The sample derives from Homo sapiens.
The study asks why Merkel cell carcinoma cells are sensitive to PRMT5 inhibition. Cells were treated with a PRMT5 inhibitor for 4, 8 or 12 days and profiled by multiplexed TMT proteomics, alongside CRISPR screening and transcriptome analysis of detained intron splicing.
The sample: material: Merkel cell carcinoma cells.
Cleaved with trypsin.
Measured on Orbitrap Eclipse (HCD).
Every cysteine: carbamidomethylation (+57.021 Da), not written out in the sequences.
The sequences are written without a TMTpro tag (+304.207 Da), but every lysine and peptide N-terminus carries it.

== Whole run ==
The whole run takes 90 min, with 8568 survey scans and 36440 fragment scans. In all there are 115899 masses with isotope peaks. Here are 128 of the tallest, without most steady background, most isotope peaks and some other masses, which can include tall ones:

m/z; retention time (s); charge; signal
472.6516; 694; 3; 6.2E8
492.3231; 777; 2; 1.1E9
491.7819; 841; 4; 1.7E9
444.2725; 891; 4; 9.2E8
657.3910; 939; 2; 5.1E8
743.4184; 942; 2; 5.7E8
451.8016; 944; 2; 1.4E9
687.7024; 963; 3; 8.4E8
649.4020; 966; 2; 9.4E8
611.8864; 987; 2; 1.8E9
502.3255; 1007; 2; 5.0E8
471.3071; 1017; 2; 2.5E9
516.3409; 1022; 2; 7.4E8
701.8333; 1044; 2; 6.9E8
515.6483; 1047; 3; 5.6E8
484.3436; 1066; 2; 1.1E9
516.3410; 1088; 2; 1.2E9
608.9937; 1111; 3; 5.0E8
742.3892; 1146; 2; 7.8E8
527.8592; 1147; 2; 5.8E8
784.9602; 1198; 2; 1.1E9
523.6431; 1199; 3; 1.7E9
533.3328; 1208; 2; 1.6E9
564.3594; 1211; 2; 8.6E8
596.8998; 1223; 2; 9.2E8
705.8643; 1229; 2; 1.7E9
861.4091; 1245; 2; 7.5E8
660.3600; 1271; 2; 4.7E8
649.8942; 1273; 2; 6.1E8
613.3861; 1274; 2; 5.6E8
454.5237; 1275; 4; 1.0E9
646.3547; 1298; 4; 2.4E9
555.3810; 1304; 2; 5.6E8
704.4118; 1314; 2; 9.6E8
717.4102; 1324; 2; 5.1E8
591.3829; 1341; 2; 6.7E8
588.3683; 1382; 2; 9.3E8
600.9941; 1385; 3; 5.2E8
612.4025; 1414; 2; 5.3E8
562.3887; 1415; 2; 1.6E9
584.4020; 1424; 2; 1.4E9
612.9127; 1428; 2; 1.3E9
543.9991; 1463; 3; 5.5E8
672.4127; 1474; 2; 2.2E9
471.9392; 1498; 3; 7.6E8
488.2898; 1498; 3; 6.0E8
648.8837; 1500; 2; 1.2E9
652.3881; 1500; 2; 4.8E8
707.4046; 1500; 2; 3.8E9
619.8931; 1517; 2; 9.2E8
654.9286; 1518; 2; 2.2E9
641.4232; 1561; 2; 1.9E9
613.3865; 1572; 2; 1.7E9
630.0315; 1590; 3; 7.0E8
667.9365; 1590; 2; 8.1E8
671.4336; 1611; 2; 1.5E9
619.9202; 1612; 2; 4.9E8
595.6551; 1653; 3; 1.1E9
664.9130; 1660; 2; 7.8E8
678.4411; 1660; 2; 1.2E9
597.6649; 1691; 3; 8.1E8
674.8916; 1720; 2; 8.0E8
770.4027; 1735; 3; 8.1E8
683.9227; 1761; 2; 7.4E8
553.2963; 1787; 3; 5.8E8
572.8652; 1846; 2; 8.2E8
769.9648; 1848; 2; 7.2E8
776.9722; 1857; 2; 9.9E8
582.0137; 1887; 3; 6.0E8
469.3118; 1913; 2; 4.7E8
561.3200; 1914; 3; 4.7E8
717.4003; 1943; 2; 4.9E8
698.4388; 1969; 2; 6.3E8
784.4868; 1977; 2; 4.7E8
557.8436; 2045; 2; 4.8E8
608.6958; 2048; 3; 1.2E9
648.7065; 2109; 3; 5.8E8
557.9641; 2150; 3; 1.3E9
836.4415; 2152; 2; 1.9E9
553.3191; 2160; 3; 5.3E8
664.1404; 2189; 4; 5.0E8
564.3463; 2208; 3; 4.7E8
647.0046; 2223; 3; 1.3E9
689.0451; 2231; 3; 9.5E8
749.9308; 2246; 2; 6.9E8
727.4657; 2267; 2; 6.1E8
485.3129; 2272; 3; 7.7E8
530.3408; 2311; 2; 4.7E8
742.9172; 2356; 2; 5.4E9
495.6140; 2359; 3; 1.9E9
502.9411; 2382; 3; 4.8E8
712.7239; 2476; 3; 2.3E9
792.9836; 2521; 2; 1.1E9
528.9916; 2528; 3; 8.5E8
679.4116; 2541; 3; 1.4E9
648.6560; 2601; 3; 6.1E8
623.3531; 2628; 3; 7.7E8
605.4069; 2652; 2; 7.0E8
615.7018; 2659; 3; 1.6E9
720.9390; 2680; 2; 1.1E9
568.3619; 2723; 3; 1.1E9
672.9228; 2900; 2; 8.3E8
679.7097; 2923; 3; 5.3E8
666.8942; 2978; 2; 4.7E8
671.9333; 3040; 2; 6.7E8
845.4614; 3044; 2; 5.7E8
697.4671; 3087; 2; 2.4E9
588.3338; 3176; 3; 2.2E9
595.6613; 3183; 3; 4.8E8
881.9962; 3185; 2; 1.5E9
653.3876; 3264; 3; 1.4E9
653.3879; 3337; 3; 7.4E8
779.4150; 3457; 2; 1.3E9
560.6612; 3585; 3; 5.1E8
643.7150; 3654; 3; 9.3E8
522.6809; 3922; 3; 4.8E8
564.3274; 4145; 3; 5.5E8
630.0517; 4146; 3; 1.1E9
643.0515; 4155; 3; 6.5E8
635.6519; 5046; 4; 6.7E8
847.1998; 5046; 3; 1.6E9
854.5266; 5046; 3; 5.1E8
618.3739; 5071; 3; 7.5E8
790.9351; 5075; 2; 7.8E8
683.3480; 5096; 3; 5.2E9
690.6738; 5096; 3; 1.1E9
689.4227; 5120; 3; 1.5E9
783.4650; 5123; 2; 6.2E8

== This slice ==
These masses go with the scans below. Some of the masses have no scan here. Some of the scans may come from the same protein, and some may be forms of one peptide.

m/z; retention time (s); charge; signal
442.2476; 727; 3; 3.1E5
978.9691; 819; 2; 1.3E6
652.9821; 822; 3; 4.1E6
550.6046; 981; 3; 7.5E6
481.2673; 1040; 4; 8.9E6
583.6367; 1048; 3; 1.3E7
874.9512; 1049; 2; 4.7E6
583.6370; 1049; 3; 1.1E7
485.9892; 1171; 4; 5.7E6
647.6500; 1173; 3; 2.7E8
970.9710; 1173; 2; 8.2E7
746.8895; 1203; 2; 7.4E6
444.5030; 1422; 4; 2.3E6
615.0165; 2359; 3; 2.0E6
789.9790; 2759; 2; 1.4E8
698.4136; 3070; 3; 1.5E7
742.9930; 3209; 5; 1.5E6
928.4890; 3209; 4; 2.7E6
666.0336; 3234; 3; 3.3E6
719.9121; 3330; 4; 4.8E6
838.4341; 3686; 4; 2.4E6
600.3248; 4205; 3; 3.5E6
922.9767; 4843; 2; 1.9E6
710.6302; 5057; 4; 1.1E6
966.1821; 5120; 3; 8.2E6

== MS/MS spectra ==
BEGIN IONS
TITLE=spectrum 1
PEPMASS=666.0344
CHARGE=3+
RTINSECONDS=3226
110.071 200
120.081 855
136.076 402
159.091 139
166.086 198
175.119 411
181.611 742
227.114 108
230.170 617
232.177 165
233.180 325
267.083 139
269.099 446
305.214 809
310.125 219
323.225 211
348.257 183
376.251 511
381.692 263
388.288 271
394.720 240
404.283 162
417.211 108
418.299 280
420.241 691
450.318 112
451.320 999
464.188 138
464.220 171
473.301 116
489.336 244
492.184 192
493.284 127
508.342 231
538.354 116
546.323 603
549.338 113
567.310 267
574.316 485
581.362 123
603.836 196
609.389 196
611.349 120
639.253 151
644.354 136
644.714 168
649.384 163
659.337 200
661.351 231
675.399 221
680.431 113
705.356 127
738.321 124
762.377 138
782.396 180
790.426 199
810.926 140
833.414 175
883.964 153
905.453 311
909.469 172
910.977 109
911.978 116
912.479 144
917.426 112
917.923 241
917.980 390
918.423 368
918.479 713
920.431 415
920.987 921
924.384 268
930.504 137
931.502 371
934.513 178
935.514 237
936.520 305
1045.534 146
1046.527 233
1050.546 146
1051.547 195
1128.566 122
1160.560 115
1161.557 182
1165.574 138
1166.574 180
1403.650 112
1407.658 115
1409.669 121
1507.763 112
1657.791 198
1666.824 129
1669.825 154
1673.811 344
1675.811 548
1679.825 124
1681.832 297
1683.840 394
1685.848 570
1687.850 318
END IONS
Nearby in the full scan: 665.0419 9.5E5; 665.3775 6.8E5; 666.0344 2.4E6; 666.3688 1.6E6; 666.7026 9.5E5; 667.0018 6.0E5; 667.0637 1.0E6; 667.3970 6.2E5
Sequence: none found

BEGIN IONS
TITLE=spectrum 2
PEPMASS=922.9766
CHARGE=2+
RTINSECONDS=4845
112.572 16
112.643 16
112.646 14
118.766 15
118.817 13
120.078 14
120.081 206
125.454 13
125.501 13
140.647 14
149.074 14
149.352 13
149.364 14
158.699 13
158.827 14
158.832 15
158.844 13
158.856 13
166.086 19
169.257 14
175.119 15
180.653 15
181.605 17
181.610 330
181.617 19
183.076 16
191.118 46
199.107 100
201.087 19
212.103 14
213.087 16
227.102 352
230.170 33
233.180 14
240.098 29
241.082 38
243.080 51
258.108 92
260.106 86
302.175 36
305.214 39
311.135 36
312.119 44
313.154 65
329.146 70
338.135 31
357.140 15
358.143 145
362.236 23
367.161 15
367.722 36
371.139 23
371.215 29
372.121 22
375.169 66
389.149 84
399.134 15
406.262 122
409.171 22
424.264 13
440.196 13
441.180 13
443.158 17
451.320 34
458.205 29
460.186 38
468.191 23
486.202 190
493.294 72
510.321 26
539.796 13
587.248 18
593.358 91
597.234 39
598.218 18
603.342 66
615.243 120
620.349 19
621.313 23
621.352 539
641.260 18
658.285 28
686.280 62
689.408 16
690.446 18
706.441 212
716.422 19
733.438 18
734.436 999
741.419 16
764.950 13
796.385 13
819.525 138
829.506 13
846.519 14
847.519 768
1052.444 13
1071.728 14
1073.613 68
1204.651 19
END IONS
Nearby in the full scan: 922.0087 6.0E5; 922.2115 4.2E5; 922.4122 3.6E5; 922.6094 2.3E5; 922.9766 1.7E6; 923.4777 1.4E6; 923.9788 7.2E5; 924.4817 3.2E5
Sequence: TSQLIPEMQEAFF
Conf.: almost certain
Other candidates: -
Protein: DNA replication licensing factor MCM4 (MCM4, P33991)
Ions assigned: 120.081 -> immonium F | 166.086 -> y1 | 183.076 -> EA-H2O internal | 199.107 -> PE-CO internal | 201.087 -> EA internal | 227.102 -> PE internal | 240.098 -> QE-H2O internal | 258.108 -> QE internal | 260.106 -> MQ internal | 305.214 -> cleaved tag | 311.135 -> QEA-H2O internal | 313.154 -> y2 | 329.146 -> QEA internal | 358.143 -> PEM internal | 371.139 -> EMQ-H2O internal | 389.149 -> EMQ internal | 406.262 -> b1 | 460.186 -> MQEA internal | 486.202 -> PEMQ internal | 493.294 -> b2 | 593.358 -> a3 | 603.342 -> b3-H2O | 615.243 -> PEMQE internal | 621.352 -> b3 | 686.280 -> PEMQEA internal | 706.441 -> a4 | 716.422 -> b4-H2O | 734.436 -> b4 | 819.525 -> a5 | 829.506 -> b5-H2O | 847.519 -> b5 | 1073.613 -> b7 | 1204.651 -> b8

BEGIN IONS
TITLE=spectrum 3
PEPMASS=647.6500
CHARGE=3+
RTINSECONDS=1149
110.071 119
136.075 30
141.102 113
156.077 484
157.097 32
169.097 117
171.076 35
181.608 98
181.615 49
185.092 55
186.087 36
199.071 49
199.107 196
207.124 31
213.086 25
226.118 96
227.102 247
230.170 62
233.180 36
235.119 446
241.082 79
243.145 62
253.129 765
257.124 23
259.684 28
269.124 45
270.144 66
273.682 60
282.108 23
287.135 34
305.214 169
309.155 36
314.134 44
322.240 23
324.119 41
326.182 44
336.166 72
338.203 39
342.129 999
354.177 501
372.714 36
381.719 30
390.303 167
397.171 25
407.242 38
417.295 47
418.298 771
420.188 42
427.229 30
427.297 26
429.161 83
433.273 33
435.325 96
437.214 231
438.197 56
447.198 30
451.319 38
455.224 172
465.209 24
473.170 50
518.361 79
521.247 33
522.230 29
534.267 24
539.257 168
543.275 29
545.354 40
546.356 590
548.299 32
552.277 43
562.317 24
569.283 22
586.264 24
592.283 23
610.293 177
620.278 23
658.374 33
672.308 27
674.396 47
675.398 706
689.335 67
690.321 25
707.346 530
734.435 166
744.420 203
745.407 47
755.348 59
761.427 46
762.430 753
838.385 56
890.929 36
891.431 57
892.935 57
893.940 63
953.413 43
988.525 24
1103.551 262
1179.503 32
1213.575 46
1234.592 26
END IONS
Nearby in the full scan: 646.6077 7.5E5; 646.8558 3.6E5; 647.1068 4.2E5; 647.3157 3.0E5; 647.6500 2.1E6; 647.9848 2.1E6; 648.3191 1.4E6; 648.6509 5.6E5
Sequence: LQESPEDMPAGQTPH
Conf.: almost certain
Other candidates: -
Protein: DNA replication licensing factor MCM4 (MCM4, P33991)
Ions assigned: 110.071 -> immonium H | 141.102 -> PA-CO internal | 156.077 -> y1 | 157.097 -> SP-CO internal | 169.097 -> PA internal | 185.092 -> SP internal | 186.087 -> GQ internal | 199.107 -> TP internal | 226.118 -> PAG internal | 227.102 -> PE internal | 235.119 -> y2-H2O | 253.129 -> y2 | 257.124 -> AGQ internal | 269.124 -> GQT-H2O internal | 287.135 -> GQT internal | 305.214 -> cleaved tag | 314.134 -> ESP internal | 324.119 -> PED-H2O internal | 336.166 -> y3-H2O | 342.129 -> PED internal | 354.177 -> y3 | 390.303 -> a1 | 418.298 -> b1 | 429.161 -> SPED internal | 455.224 -> PAGQT internal | 465.209 -> y4-NH3 | 473.170 -> PEDM internal | 518.361 -> a2 | 521.247 -> y5-H2O | 522.230 -> y5-NH3 | 539.257 -> y5 | 546.356 -> b2 | 552.277 -> PAGQTP internal | 592.283 -> y6-H2O | 610.293 -> y6 | 658.374 -> b3-NH3 | 675.398 -> b3 | 689.335 -> y7-H2O | 690.321 -> y7-NH3 | 707.346 -> y7 | 734.435 -> a4 | 744.420 -> b4-H2O | 745.407 -> b4-NH3 | 762.430 -> b4 | 838.385 -> y8 | 953.413 -> y9 | 988.525 -> b6 | 1103.551 -> b7 | 1179.503 -> y11 | 1234.592 -> b8

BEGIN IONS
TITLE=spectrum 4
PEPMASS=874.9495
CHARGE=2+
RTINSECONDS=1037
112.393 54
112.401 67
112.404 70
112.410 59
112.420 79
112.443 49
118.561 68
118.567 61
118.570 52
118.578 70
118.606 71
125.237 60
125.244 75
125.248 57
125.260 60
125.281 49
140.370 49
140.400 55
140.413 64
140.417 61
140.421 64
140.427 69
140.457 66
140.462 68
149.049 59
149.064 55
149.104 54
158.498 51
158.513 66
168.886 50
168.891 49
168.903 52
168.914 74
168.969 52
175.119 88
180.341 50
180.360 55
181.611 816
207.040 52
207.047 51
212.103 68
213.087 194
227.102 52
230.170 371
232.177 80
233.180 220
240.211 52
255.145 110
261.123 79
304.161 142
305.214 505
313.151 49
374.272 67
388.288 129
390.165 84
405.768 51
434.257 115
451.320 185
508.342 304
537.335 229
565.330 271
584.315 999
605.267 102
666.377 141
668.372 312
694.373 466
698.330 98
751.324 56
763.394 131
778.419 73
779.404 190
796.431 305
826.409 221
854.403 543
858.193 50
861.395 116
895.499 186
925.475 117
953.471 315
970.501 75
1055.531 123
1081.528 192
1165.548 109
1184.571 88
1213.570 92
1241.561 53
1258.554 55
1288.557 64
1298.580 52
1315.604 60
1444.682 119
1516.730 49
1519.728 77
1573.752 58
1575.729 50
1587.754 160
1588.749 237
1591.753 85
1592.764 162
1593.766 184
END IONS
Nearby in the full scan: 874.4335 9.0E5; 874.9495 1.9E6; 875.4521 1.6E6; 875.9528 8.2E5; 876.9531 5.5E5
Sequence: PYECVQCGK
Conf.: almost certain
Other candidates: -
Protein: Zinc finger protein 24 (ZNF24, P17028) (or a close relative)
Ions assigned: 305.214 -> cleaved tag | 374.272 -> a1 | 451.320 -> y1 | 508.342 -> y2 | 537.335 -> a2 | 565.330 -> b2 | 666.377 -> a3 | 668.372 -> y3 | 694.373 -> b3 | 778.419 -> y4-H2O | 779.404 -> y4-NH3 | 796.431 -> y4 | 826.409 -> a4 | 854.403 -> b4 | 895.499 -> y5 | 925.475 -> a5 | 953.471 -> b5 | 1055.531 -> y6 | 1081.528 -> b6 | 1184.571 -> y7 | 1213.570 -> a7 | 1241.561 -> b7 | 1298.580 -> b8

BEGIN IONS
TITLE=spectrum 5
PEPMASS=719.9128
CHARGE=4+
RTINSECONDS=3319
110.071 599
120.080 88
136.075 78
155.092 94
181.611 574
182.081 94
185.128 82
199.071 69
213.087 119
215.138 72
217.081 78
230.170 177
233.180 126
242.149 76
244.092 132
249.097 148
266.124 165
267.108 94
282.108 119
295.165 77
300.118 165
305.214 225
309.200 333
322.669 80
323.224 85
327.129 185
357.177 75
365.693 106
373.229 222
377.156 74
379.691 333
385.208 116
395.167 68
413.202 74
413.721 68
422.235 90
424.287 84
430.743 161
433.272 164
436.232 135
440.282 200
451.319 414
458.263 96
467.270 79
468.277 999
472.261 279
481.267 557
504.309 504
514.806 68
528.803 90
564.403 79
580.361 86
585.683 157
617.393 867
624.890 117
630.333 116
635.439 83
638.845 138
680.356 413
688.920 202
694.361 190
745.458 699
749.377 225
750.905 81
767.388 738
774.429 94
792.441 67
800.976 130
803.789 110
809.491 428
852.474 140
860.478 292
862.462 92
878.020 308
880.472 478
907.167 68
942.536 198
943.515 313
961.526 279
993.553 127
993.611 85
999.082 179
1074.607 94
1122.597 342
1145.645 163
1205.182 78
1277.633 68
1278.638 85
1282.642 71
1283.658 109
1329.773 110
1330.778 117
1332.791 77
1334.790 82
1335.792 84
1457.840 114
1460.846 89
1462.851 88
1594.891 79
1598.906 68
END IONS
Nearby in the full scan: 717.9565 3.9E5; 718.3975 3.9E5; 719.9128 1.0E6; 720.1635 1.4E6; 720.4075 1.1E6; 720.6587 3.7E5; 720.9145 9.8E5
Sequence: YPDSILEHQIQVRPFNALK
Conf.: almost certain
Other candidates: -
Protein: DNA replication licensing factor MCM4 (MCM4, P33991)
Ions assigned: 110.071 -> immonium H | 120.080 -> immonium F | 136.075 -> immonium Y | 185.128 -> AL internal | 213.087 -> PD internal | 242.149 -> QI internal | 249.097 -> EH-H2O internal | 266.124 -> HQ internal | 267.108 -> EH internal | 282.108 -> PDS-H2O internal | 300.118 -> PDS internal | 305.214 -> cleaved tag | 377.156 -> EHQ-H2O internal | 395.167 -> EHQ internal | 413.202 -> PDSI internal | 440.282 -> a1 | 451.319 -> y1 | 468.277 -> b1 | 564.403 -> y2 | 585.683 -> y12³⁺ | 624.890 -> y8²⁺ | 630.333 -> b8²⁺ | 635.439 -> y3 | 680.356 -> b3 | 688.920 -> y9²⁺ | 694.361 -> b9²⁺ | 745.458 -> y10²⁺ | 749.377 -> b4-H2O | 750.905 -> b10²⁺ | 767.388 -> b4 | 800.976 -> y11-NH3²⁺ | 803.789 -> y18³⁺ | 809.491 -> y11²⁺ | 852.474 -> a5 | 862.462 -> b5-H2O | 878.020 -> y12²⁺ | 880.472 -> b5 | 993.553 -> b6 | 993.611 -> y6 | 999.082 -> y14²⁺ | 1122.597 -> b7 | 1205.182 -> y18²⁺

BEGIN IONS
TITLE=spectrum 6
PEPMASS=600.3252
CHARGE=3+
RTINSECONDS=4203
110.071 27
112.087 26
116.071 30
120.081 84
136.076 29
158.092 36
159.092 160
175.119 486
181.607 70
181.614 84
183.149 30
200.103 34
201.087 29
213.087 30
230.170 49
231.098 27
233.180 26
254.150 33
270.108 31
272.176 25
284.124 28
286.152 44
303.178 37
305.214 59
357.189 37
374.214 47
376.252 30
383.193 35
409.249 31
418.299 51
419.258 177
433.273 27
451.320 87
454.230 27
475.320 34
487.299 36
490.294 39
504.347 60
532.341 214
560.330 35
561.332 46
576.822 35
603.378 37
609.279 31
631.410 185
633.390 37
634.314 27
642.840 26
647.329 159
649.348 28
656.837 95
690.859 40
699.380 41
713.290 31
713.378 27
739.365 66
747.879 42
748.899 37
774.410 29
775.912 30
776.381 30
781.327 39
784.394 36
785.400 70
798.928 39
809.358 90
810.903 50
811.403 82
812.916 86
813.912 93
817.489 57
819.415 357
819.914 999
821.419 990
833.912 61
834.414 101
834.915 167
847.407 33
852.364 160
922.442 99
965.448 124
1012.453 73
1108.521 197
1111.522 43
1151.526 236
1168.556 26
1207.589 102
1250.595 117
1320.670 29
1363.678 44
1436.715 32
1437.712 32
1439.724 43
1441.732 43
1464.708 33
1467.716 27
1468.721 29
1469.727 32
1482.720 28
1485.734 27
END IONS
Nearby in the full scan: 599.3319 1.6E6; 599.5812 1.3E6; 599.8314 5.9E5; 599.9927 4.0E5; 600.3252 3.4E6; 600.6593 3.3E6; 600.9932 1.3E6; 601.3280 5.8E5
Sequence: not identified

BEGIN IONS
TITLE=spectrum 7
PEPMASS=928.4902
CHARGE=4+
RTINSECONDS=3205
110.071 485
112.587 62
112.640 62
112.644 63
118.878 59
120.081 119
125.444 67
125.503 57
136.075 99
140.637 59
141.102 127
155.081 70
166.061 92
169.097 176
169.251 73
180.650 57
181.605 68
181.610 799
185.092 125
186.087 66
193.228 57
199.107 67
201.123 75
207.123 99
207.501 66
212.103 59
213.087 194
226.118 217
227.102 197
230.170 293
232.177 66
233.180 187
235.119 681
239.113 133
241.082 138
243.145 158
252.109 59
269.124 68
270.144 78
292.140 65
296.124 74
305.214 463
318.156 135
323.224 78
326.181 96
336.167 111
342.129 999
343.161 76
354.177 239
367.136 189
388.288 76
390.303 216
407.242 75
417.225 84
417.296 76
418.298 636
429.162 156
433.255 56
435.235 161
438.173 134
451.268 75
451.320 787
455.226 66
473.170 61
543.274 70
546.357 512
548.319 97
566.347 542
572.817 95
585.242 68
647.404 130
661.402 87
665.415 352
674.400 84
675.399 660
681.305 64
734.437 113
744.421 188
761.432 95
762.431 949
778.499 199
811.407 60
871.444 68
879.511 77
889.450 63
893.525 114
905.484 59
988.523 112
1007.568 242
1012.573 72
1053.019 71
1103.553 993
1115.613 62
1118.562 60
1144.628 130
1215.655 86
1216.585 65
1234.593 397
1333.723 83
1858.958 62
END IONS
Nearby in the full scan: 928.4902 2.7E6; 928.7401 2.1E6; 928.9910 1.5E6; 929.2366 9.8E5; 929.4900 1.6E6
Compared with scan 3, this peptide measures about 1770.00 Da heavier. Shared peaks include scan 3's b1, b2, b3, b4, b6, b7 and b8.
Sequence: LQESPEDMPAGQTPHTVILFAHNDLVDK
Conf.: almost certain
Other candidates: -
Protein: DNA replication licensing factor MCM4 (MCM4, P33991)
Ions assigned: 110.071 -> immonium H | 120.081 -> immonium F | 141.102 -> PA-CO internal | 169.097 -> PA internal | 185.092 -> SP internal | 186.087 -> GQ internal | 199.107 -> TP internal | 201.123 -> TV internal | 207.123 -> PH-CO internal | 226.118 -> PAG internal | 227.102 -> PE internal | 235.119 -> PH internal | 239.113 -> HT internal | 252.109 -> HN internal | 305.214 -> cleaved tag | 318.156 -> TPH-H2O internal | 336.167 -> TPH internal | 342.129 -> PED internal | 343.161 -> NDL internal | 354.177 -> PAGQ internal | 367.136 -> HND internal | 390.303 -> a1 | 418.298 -> b1 | 429.162 -> SPED internal | 435.235 -> PHTV internal | 438.173 -> AHND internal | 451.268 -> HTVI internal | 451.320 -> y1 | 455.226 -> PAGQT internal | 473.170 -> PEDM internal | 546.357 -> b2 | 548.319 -> PHTVI internal | 566.347 -> y2 | 572.817 -> y7²⁺ | 647.404 -> a3 | 661.402 -> PHTVIL internal | 665.415 -> y3 | 675.399 -> b3 | 734.437 -> a4 | 744.421 -> b4-H2O | 762.431 -> b4 | 778.499 -> y4 | 893.525 -> y5 | 988.523 -> b6 | 1007.568 -> y6 | 1053.019 -> b17-H2O²⁺ | 1103.553 -> b7 | 1118.562 -> b18²⁺ | 1144.628 -> y7 | 1215.655 -> y8 | 1216.585 -> b8-H2O | 1234.593 -> b8

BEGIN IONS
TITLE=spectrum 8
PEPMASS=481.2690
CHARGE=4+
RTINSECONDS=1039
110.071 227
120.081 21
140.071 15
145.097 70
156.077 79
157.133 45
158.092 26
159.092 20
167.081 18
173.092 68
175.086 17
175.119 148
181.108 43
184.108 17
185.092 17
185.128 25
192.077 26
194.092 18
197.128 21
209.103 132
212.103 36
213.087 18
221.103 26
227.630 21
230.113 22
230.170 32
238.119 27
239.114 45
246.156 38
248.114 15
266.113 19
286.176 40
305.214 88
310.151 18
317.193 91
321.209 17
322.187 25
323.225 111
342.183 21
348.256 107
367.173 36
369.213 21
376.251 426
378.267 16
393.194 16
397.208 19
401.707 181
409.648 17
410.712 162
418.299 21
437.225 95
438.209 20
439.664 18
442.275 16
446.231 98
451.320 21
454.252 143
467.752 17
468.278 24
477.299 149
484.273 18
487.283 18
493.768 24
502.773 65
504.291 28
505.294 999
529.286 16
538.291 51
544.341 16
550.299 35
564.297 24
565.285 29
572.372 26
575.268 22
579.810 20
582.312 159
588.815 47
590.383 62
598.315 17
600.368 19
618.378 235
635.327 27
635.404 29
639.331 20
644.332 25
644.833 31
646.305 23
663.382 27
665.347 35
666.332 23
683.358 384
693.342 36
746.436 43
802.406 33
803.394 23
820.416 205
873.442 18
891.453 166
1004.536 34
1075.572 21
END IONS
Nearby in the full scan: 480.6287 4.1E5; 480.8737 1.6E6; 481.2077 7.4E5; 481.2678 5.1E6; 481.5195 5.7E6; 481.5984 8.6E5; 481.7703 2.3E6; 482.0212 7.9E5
Sequence: AELQTALAHTQHAAR
Conf.: almost certain
Other candidates: -
Protein: Golgin subfamily A member 2 (GOLGA2, Q08379)
Ions assigned: 110.071 -> immonium H | 145.097 -> TA-CO internal | 157.133 -> AL-CO internal | 158.092 -> y1-NH3 | 173.092 -> TA internal | 175.119 -> y1 | 181.108 -> AH-CO internal | 185.128 -> AL internal | 209.103 -> AH internal | 212.103 -> QT-H2O internal | 221.103 -> HT-H2O internal | 227.630 -> y4²⁺ | 230.113 -> QT internal | 239.114 -> HT internal | 246.156 -> y2 | 286.176 -> TAL internal | 305.214 -> cleaved tag | 310.151 -> AHT internal | 317.193 -> y3 | 322.187 -> LAH internal | 342.183 -> y6²⁺ | 348.256 -> a1 | 367.173 -> HTQ internal | 376.251 -> b1 | 401.707 -> y7-H2O²⁺ | 410.712 -> y7²⁺ | 437.225 -> y4-NH3 | 438.209 -> AHTQ internal | 446.231 -> y8²⁺ | 454.252 -> y4 | 477.299 -> a2 | 487.283 -> b2-H2O | 493.768 -> y9-H2O²⁺ | 502.773 -> y9²⁺ | 505.294 -> b2 | 529.286 -> y10-H2O²⁺ | 538.291 -> y10²⁺ | 565.285 -> y5-NH3 | 579.810 -> y11-H2O²⁺ | 582.312 -> y5 | 588.815 -> y11²⁺ | 590.383 -> a3 | 600.368 -> b3-H2O | 618.378 -> b3 | 644.332 -> y12-NH3²⁺ | 644.833 -> y12-NH3²⁺ iso1 | 665.347 -> y6-H2O | 666.332 -> y6-NH3 | 683.358 -> y6 | 746.436 -> b4 | 802.406 -> y7-H2O | 803.394 -> y7-NH3 | 820.416 -> y7 | 873.442 -> y8-H2O | 891.453 -> y8 | 1004.536 -> y9 | 1075.572 -> y10

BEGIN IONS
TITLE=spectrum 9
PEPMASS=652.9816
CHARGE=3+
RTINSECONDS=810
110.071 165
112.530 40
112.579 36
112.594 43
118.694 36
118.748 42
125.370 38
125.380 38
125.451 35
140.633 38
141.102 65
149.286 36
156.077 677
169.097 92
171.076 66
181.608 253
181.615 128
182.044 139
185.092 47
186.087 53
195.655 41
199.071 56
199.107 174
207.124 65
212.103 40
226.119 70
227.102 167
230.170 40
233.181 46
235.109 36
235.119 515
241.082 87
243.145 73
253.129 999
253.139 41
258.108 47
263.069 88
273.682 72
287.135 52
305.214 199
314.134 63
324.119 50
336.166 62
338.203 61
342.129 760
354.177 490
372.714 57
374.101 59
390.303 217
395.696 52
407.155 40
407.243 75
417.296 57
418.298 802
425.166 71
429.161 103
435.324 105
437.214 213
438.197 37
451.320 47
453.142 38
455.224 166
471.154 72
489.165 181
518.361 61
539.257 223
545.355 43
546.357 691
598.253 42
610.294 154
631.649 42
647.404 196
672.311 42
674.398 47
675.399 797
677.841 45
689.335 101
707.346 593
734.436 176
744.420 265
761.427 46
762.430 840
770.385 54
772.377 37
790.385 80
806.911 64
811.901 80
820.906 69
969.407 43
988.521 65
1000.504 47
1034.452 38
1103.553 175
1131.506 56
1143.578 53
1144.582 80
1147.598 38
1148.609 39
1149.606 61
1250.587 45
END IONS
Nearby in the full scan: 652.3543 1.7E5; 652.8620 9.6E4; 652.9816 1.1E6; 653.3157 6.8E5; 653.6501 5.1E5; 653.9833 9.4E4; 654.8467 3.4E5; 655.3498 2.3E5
Relative to scan 3, this peptide measures about 15.99 Da heavier. The peaks in common include scan 3's b6, b7, y1, y2, y3, y5, y6 and y7. Moved by the same mass: scan 3's b8 to 1250.587, y9 to 969.407.
Sequence: LQESPEDM(ox)PAGQTPH
Conf.: almost certain
Other candidates: -
Protein: DNA replication licensing factor MCM4 (MCM4, P33991)
Ions assigned: 110.071 -> immonium H | 141.102 -> PA-CO internal | 156.077 -> y1 | 169.097 -> PA internal | 185.092 -> SP internal | 186.087 -> GQ internal | 199.107 -> TP internal | 226.119 -> PAG internal | 227.102 -> PE internal | 235.119 -> y2-H2O | 253.129 -> y2 | 258.108 -> QE internal | 263.069 -> DM(ox) internal | 287.135 -> GQT internal | 305.214 -> cleaved tag | 314.134 -> ESP internal | 324.119 -> PED-H2O internal | 336.166 -> y3-H2O | 342.129 -> PED internal | 354.177 -> y3 | 390.303 -> a1 | 418.298 -> b1 | 429.161 -> SPED internal | 455.224 -> PAGQT internal | 489.165 -> PEDM(ox) internal | 518.361 -> a2 | 539.257 -> y5 | 546.357 -> b2 | 598.253 -> y11²⁺ | 610.294 -> y6 | 631.649 -> parent-CH4SO³⁺ | 647.404 -> a3 | 675.399 -> b3 | 689.335 -> y7-H2O | 707.346 -> y7 | 734.436 -> a4 | 744.420 -> b4-H2O | 762.430 -> b4 | 790.385 -> y8-CH4SO | 969.407 -> y9 | 988.521 -> b6 | 1034.452 -> y10-CH4SO | 1103.553 -> b7 | 1131.506 -> y11-CH4SO | 1250.587 -> b8

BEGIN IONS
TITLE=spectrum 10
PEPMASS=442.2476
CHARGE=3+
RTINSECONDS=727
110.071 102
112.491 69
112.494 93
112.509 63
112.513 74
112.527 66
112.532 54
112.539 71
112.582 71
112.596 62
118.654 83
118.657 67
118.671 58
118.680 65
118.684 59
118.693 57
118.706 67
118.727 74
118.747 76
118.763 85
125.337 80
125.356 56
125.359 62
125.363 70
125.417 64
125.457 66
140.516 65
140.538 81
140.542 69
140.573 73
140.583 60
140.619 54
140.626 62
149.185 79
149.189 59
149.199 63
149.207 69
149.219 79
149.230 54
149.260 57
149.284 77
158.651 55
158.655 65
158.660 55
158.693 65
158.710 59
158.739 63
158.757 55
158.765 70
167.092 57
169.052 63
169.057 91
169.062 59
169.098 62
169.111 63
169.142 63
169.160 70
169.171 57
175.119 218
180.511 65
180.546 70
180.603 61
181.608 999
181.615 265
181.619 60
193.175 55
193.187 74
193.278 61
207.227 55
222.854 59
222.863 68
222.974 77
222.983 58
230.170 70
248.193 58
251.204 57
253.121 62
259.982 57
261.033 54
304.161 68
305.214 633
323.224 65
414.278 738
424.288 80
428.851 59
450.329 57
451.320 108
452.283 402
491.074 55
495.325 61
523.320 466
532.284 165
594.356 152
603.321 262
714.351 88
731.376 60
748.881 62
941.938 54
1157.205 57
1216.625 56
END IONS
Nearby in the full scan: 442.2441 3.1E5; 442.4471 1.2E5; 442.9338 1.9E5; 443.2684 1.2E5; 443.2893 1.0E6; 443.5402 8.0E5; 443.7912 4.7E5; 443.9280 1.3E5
Sequence: FAAQATQQR
Conf.: highly likely
Other candidates: -
Protein: Copine-2 (CPNE2, Q96FN4)
Ions assigned: 175.119 -> y1 | 305.214 -> cleaved tag | 424.288 -> a1 | 452.283 -> b1 | 495.325 -> a2 | 523.320 -> b2 | 532.284 -> y4 | 594.356 -> b3 | 603.321 -> y5 | 714.351 -> y6-NH3 | 731.376 -> y6

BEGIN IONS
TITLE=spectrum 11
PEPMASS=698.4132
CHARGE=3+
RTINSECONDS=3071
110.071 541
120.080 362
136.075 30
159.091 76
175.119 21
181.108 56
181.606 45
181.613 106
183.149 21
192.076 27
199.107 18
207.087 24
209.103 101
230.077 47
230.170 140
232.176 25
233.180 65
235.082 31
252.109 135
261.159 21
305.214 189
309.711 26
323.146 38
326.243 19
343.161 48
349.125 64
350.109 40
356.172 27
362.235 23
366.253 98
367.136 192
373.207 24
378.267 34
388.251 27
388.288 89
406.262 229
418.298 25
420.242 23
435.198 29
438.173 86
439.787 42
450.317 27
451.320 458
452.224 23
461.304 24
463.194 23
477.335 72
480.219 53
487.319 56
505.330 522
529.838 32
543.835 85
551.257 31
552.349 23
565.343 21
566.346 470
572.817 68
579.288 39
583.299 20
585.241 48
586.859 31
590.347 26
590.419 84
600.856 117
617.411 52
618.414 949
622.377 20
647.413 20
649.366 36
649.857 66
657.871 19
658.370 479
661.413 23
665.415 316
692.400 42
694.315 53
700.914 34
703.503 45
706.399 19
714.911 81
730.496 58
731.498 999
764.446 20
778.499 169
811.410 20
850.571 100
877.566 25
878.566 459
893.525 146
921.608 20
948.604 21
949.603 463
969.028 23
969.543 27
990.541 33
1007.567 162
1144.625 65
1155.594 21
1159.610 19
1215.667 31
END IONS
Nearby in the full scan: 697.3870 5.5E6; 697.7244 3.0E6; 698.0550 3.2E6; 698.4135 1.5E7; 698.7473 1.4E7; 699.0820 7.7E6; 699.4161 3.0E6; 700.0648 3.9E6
Relative to scan 7, this peptide measures about 1617.71 Da lighter. Recurring here: scan 7's y2, y3, y4, y5, y6, y7, y7²⁺ and y8.
Sequence: TVILFAHNDLVDK
Conf.: almost certain
Other candidates: -
Protein: DNA replication licensing factor MCM4 (MCM4, P33991)
Ions assigned: 110.071 -> immonium H | 120.080 -> immonium F | 181.108 -> AH-CO internal | 209.103 -> AH internal | 230.077 -> ND internal | 252.109 -> HN internal | 261.159 -> LF internal | 305.214 -> cleaved tag | 323.146 -> AHN internal | 326.243 -> VIL internal | 343.161 -> NDL internal | 356.172 -> FAH internal | 367.136 -> HND internal | 378.267 -> a1 | 406.262 -> b1 | 438.173 -> AHND internal | 451.320 -> y1 | 477.335 -> a2 | 480.219 -> HNDL internal | 487.319 -> b2-H2O | 505.330 -> b2 | 543.835 -> b7²⁺ | 566.346 -> y2 | 572.817 -> y7²⁺ | 590.419 -> a3 | 600.856 -> b8²⁺ | 618.414 -> b3 | 649.366 -> b9-H2O²⁺ | 649.857 -> b9-NH3²⁺ | 658.370 -> b9²⁺ | 665.415 -> y3 | 703.503 -> a4 | 706.399 -> b10-NH3²⁺ | 714.911 -> b10²⁺ | 731.498 -> b4 | 764.446 -> b11²⁺ | 778.499 -> y4 | 850.571 -> a5 | 878.566 -> b5 | 893.525 -> y5 | 921.608 -> a6 | 949.603 -> b6 | 990.541 -> y6-NH3 | 1007.567 -> y6 | 1144.625 -> y7 | 1215.667 -> y8

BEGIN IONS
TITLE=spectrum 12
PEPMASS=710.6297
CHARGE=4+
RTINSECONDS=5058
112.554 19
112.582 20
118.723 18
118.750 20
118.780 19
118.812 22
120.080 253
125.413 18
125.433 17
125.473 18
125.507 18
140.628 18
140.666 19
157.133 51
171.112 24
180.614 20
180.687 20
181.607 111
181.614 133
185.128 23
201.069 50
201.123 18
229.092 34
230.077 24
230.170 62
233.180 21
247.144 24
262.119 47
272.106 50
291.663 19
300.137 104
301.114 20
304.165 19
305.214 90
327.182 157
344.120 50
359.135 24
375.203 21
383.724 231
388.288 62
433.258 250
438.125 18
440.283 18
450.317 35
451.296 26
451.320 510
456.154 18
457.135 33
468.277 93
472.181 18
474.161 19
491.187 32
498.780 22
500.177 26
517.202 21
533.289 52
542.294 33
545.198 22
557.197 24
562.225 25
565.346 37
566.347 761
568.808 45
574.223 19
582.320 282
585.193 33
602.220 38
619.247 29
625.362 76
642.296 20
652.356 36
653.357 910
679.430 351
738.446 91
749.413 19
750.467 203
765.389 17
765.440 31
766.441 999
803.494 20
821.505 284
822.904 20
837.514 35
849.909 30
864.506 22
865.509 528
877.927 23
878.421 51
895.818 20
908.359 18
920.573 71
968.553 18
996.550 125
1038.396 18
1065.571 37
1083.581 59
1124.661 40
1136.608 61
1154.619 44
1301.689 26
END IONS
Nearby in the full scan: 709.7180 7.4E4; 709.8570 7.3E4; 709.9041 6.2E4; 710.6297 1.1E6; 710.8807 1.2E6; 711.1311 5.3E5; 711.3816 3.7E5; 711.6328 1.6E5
Sequence: YNALVMSAFNNDAGFVAALDK
Conf.: almost certain
Other candidates: -
Protein: Cullin-1 (CUL1, Q13616)
Ions assigned: 120.080 -> immonium F | 157.133 -> AL-CO internal | 171.112 -> VA internal | 185.128 -> AL internal | 229.092 -> NN internal | 230.077 -> ND internal | 247.144 -> FV internal | 262.119 -> FN internal | 301.114 -> NDA internal | 304.165 -> GFV internal | 305.214 -> cleaved tag | 344.120 -> NND internal | 375.203 -> AGFV internal | 440.283 -> a1 | 451.320 -> y1 | 468.277 -> b1 | 491.187 -> FNND internal | 566.347 -> y2 | 582.320 -> b2 | 625.362 -> a3 | 653.357 -> b3 | 679.430 -> y3 | 738.446 -> a4 | 749.413 -> b4-NH3 | 750.467 -> y4 | 766.441 -> b4 | 803.494 -> y5-H2O | 821.505 -> y5 | 837.514 -> a5 | 865.509 -> b5 | 920.573 -> y6 | 968.553 -> a6 | 996.550 -> b6 | 1065.571 -> b7-H2O | 1083.581 -> b7 | 1124.661 -> y8 | 1136.608 -> b8-H2O | 1154.619 -> b8 | 1301.689 -> b9

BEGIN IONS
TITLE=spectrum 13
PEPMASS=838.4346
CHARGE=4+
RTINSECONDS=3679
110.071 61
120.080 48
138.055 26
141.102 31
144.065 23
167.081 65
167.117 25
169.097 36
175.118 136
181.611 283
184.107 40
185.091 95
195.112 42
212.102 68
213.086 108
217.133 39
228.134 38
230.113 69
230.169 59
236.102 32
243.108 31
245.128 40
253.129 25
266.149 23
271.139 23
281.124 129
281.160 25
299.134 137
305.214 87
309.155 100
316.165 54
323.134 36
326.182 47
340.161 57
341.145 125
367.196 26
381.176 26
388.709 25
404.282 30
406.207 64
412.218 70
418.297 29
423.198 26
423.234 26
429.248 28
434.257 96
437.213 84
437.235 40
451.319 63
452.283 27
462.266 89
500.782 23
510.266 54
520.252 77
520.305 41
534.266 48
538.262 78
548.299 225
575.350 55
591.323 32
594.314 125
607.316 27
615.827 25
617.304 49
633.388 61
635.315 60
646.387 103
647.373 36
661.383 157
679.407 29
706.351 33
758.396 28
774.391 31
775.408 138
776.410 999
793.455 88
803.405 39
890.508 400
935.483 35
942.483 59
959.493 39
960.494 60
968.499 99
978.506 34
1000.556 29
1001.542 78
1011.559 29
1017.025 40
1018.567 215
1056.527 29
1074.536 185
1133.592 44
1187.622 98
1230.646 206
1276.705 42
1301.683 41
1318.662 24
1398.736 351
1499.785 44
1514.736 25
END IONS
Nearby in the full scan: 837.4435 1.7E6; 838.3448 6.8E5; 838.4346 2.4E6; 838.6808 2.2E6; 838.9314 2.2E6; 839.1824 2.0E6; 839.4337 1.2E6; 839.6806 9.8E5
Sequence: ENLDPSNLMPPPNQTPAPDQPFALSTVR
Conf.: almost certain
Other candidates: -
Protein: Holocytochrome c-type synthase (HCCS, P53701)
Ions assigned: 120.080 -> immonium F | 141.102 -> PA-CO internal | 167.081 -> PS-H2O internal | 167.117 -> PP-CO internal | 169.097 -> PA internal | 175.118 -> y1 | 184.107 -> PN-CO internal | 185.091 -> PS internal | 195.112 -> PP internal | 212.102 -> PN internal | 213.086 -> DP internal | 217.133 -> PF-CO internal | 228.134 -> NL internal | 230.113 -> QT internal | 243.108 -> NQ internal | 245.128 -> PF internal | 266.149 -> PAP internal | 281.124 -> PSN-H2O internal | 299.134 -> PSN internal | 305.214 -> cleaved tag | 309.155 -> PPN internal | 316.165 -> PFA internal | 340.161 -> PNQ internal | 341.145 -> PDQ internal | 367.196 -> TPAP internal | 381.176 -> PAPD internal | 406.207 -> PPPN internal | 412.218 -> PSNL internal | 429.248 -> PFAL internal | 434.257 -> b1 | 437.213 -> PPNQ internal | 462.266 -> y4 | 500.782 -> y9-H2O²⁺ | 520.305 -> a2 | 534.266 -> PPPNQ internal | 538.262 -> PPNQT internal | 548.299 -> b2 | 575.350 -> y5 | 607.316 -> y11-NH3²⁺ | 615.827 -> y11²⁺ | 633.388 -> a3 | 635.315 -> PPPNQT internal | 646.387 -> y6 | 661.383 -> b3 | 758.396 -> b4-H2O | 776.410 -> b4 | 793.455 -> y7 | 890.508 -> y8 | 942.483 -> b6-H2O | 959.493 -> y18-H2O²⁺ | 960.494 -> b6 | 968.499 -> y18²⁺ | 1000.556 -> y9-H2O | 1001.542 -> y9-NH3 | 1017.025 -> y19²⁺ | 1018.567 -> y9 | 1056.527 -> b7-H2O | 1074.536 -> b7 | 1133.592 -> y10 | 1187.622 -> b8 | 1230.646 -> y11 | 1301.683 -> y12 | 1318.662 -> b9 | 1398.736 -> y13 | 1499.785 -> y14

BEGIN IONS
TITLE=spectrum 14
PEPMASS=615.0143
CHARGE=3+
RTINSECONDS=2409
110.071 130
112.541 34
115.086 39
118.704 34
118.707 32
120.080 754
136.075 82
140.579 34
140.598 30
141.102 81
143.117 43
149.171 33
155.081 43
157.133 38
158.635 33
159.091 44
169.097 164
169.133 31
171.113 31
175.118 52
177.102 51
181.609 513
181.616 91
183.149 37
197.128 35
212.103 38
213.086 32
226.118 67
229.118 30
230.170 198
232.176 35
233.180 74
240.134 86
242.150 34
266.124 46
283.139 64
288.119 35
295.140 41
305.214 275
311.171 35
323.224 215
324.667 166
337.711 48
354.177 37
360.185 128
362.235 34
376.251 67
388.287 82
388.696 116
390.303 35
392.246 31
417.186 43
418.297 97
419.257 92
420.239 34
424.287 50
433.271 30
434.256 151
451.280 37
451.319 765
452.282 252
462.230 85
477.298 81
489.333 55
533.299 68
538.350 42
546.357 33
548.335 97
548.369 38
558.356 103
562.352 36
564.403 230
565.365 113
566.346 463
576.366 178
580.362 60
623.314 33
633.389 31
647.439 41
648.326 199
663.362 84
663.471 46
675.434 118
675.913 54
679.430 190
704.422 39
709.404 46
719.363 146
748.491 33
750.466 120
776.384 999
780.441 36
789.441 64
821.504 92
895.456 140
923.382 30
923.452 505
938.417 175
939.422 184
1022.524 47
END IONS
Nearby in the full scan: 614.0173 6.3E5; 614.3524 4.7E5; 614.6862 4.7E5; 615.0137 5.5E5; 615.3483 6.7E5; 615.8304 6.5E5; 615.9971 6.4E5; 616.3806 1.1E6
Relative to scan 12, this peptide measures about 996.47 Da lighter. Shared peaks include scan 12's y1, y2, y3, y4 and y5.
Sequence: NNDAGFVAALDK
Conf.: almost certain
Other candidates: -
Protein: Cullin-1 (CUL1, Q13616)
Ions assigned: 120.080 -> immonium F | 143.117 -> VA-CO internal | 171.113 -> VA internal | 229.118 -> LD internal | 242.150 -> VAA internal | 305.214 -> cleaved tag | 419.257 -> b1 | 451.319 -> y1 | 533.299 -> b2 | 548.335 -> y2-H2O | 566.346 -> y2 | 648.326 -> b3 | 679.430 -> y3 | 719.363 -> b4 | 750.466 -> y4 | 776.384 -> b5 | 821.504 -> y5 | 895.456 -> a6 | 923.452 -> b6 | 1022.524 -> b7

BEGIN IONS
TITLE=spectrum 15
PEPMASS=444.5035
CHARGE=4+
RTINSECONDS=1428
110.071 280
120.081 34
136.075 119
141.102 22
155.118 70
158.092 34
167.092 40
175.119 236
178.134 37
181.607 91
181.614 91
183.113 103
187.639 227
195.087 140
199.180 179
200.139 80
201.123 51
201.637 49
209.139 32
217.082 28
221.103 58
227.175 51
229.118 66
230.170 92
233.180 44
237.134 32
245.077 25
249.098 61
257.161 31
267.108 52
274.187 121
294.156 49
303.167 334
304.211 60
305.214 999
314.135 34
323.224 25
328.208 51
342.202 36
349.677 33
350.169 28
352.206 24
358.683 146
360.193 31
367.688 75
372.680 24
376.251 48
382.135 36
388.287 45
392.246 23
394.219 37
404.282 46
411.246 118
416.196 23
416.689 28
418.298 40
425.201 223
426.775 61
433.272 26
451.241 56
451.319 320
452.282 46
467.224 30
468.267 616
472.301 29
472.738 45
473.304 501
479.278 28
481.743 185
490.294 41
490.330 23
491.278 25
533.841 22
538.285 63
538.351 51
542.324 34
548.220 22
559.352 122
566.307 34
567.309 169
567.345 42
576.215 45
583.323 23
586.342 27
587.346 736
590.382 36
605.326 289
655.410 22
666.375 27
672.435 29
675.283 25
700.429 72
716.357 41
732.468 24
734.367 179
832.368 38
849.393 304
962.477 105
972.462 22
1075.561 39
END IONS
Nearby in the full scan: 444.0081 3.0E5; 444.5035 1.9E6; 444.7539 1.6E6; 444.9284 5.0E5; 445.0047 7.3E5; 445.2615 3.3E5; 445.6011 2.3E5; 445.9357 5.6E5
Sequence: PANILLDEHGHVR
Conf.: almost certain
Other candidates: -
Protein: Beta-adrenergic receptor kinase 1 (GRK2, P25098)
Ions assigned: 110.071 -> immonium H | 158.092 -> y1-NH3 | 167.092 -> HG-CO internal | 175.119 -> y1 | 195.087 -> HG internal | 199.180 -> IL-CO internal | 201.123 -> LD-CO internal | 209.139 -> HV-CO internal | 217.082 -> DE-CO internal | 227.175 -> IL internal | 229.118 -> LD internal | 237.134 -> HV internal | 245.077 -> DE internal | 249.098 -> EH-H2O internal | 257.161 -> y2-NH3 | 267.108 -> EH internal | 274.187 -> y2 | 294.156 -> GHV internal | 303.167 -> y5²⁺ | 305.214 -> cleaved tag | 342.202 -> LLD internal | 358.683 -> y6-H2O²⁺ | 367.688 -> y6²⁺ | 382.135 -> DEH internal | 394.219 -> y3-NH3 | 411.246 -> y3 | 416.196 -> y7-H2O²⁺ | 416.689 -> y7-NH3²⁺ | 425.201 -> y7²⁺ | 451.241 -> y4-NH3 | 468.267 -> y4 | 472.738 -> y8-H2O²⁺ | 473.304 -> b2 | 481.743 -> y8²⁺ | 538.285 -> y9²⁺ | 559.352 -> a3 | 587.346 -> b3 | 605.326 -> y5 | 672.435 -> a4 | 700.429 -> b4 | 716.357 -> y6-H2O | 734.367 -> y6 | 832.368 -> y7-NH3 | 849.393 -> y7 | 962.477 -> y8 | 1075.561 -> y9

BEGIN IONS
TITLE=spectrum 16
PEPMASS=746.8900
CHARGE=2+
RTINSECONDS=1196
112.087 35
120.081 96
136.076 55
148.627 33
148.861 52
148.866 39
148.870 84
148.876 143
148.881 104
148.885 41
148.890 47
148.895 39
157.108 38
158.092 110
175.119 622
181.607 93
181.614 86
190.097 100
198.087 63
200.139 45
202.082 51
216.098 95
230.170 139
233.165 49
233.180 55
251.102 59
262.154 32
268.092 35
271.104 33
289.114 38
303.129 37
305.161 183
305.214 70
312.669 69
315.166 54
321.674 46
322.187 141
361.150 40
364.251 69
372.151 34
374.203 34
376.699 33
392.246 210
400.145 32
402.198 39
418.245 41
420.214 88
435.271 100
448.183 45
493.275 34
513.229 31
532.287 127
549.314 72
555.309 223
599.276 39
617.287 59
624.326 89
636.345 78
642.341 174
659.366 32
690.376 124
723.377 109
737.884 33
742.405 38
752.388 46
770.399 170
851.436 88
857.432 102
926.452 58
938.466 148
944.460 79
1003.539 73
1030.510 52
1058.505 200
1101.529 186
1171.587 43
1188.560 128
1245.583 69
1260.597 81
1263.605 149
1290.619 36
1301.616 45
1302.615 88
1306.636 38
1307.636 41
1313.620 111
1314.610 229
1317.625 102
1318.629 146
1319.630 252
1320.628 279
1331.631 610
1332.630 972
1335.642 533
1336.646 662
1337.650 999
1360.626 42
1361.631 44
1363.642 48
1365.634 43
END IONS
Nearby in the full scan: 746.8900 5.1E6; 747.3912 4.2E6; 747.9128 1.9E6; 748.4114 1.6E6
Sequence: SYSQSSNLFR
Conf.: almost certain
Other candidates: -
Protein: Zinc finger protein 24 (ZNF24, P17028)
Ions assigned: 112.087 -> immonium R-NH3 | 120.081 -> immonium F | 136.076 -> immonium Y | 157.108 -> y1-H2O | 158.092 -> y1-NH3 | 175.119 -> y1 | 271.104 -> SSN-H2O internal | 289.114 -> SSN internal | 303.129 -> SQS internal | 305.161 -> y2-NH3 | 305.214 -> cleaved tag | 315.166 -> SNL internal | 322.187 -> y2 | 364.251 -> a1 | 392.246 -> b1 | 402.198 -> SSNL internal | 418.245 -> y3-NH3 | 435.271 -> y3 | 532.287 -> y4-NH3 | 549.314 -> y4 | 555.309 -> b2 | 624.326 -> b3-H2O | 636.345 -> y5 | 642.341 -> b3 | 723.377 -> y6 | 737.884 -> parent-H2O²⁺ | 742.405 -> a4 | 752.388 -> b4-H2O | 770.399 -> b4 | 851.436 -> y7 | 857.432 -> b5 | 926.452 -> b6-H2O | 938.466 -> y8 | 944.460 -> b6 | 1030.510 -> a7 | 1058.505 -> b7 | 1101.529 -> y9 | 1171.587 -> b8

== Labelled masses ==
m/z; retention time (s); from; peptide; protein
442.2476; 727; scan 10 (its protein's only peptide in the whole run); FAAQATQQR; CPNE2 (rests on one peptide)
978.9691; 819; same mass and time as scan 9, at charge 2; LQESPEDM(ox)PAGQTPH; MCM4
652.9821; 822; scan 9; LQESPEDM(ox)PAGQTPH; MCM4
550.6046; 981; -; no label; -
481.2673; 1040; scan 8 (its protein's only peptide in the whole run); AELQTALAHTQHAAR; GOLGA2 (rests on one peptide)
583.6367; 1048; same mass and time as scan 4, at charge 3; PYECVQCGK; ZNF24 (or a close relative)
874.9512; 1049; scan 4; PYECVQCGK; ZNF24 (or a close relative)
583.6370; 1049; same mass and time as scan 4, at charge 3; PYECVQCGK; ZNF24 (or a close relative)
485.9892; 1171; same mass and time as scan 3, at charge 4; LQESPEDMPAGQTPH; MCM4
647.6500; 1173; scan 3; LQESPEDMPAGQTPH; MCM4
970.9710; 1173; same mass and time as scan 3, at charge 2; LQESPEDMPAGQTPH; MCM4
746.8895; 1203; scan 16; SYSQSSNLFR; ZNF24
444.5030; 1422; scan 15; PANILLDEHGHVR; GRK2
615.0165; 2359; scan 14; NNDAGFVAALDK; CUL1
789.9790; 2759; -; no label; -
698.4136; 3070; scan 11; TVILFAHNDLVDK; MCM4
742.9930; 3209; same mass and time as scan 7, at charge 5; LQESPEDMPAGQTPHTVILFAHNDLVDK; MCM4
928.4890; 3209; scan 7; LQESPEDMPAGQTPHTVILFAHNDLVDK; MCM4
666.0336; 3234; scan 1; no label; -
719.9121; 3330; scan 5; YPDSILEHQIQVRPFNALK; MCM4
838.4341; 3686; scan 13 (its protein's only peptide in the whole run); ENLDPSNLMPPPNQTPAPDQPFALSTVR; HCCS (rests on one peptide)
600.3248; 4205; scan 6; no label; -
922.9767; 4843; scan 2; TSQLIPEMQEAFF; MCM4
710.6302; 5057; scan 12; YNALVMSAFNNDAGFVAALDK; CUL1
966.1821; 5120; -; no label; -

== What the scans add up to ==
- Scans 2, 3, 5, 7, 9 and 11: 5 peptides of DNA replication licensing factor MCM4 (MCM4, P33991). These scans cover residues 249-267, 292-304 and 354-381 of its 863 residues.
- Scans 4 and 16: 2 peptides of Zinc finger protein 24 (ZNF24, P17028). These scans cover residues 334-352 of its 368 residues. 1 of the peptides could also come from a close relative.
- Scans 12 and 14: 2 peptides of Cullin-1 (CUL1, Q13616). These scans cover residues 377-397 of its 776 residues.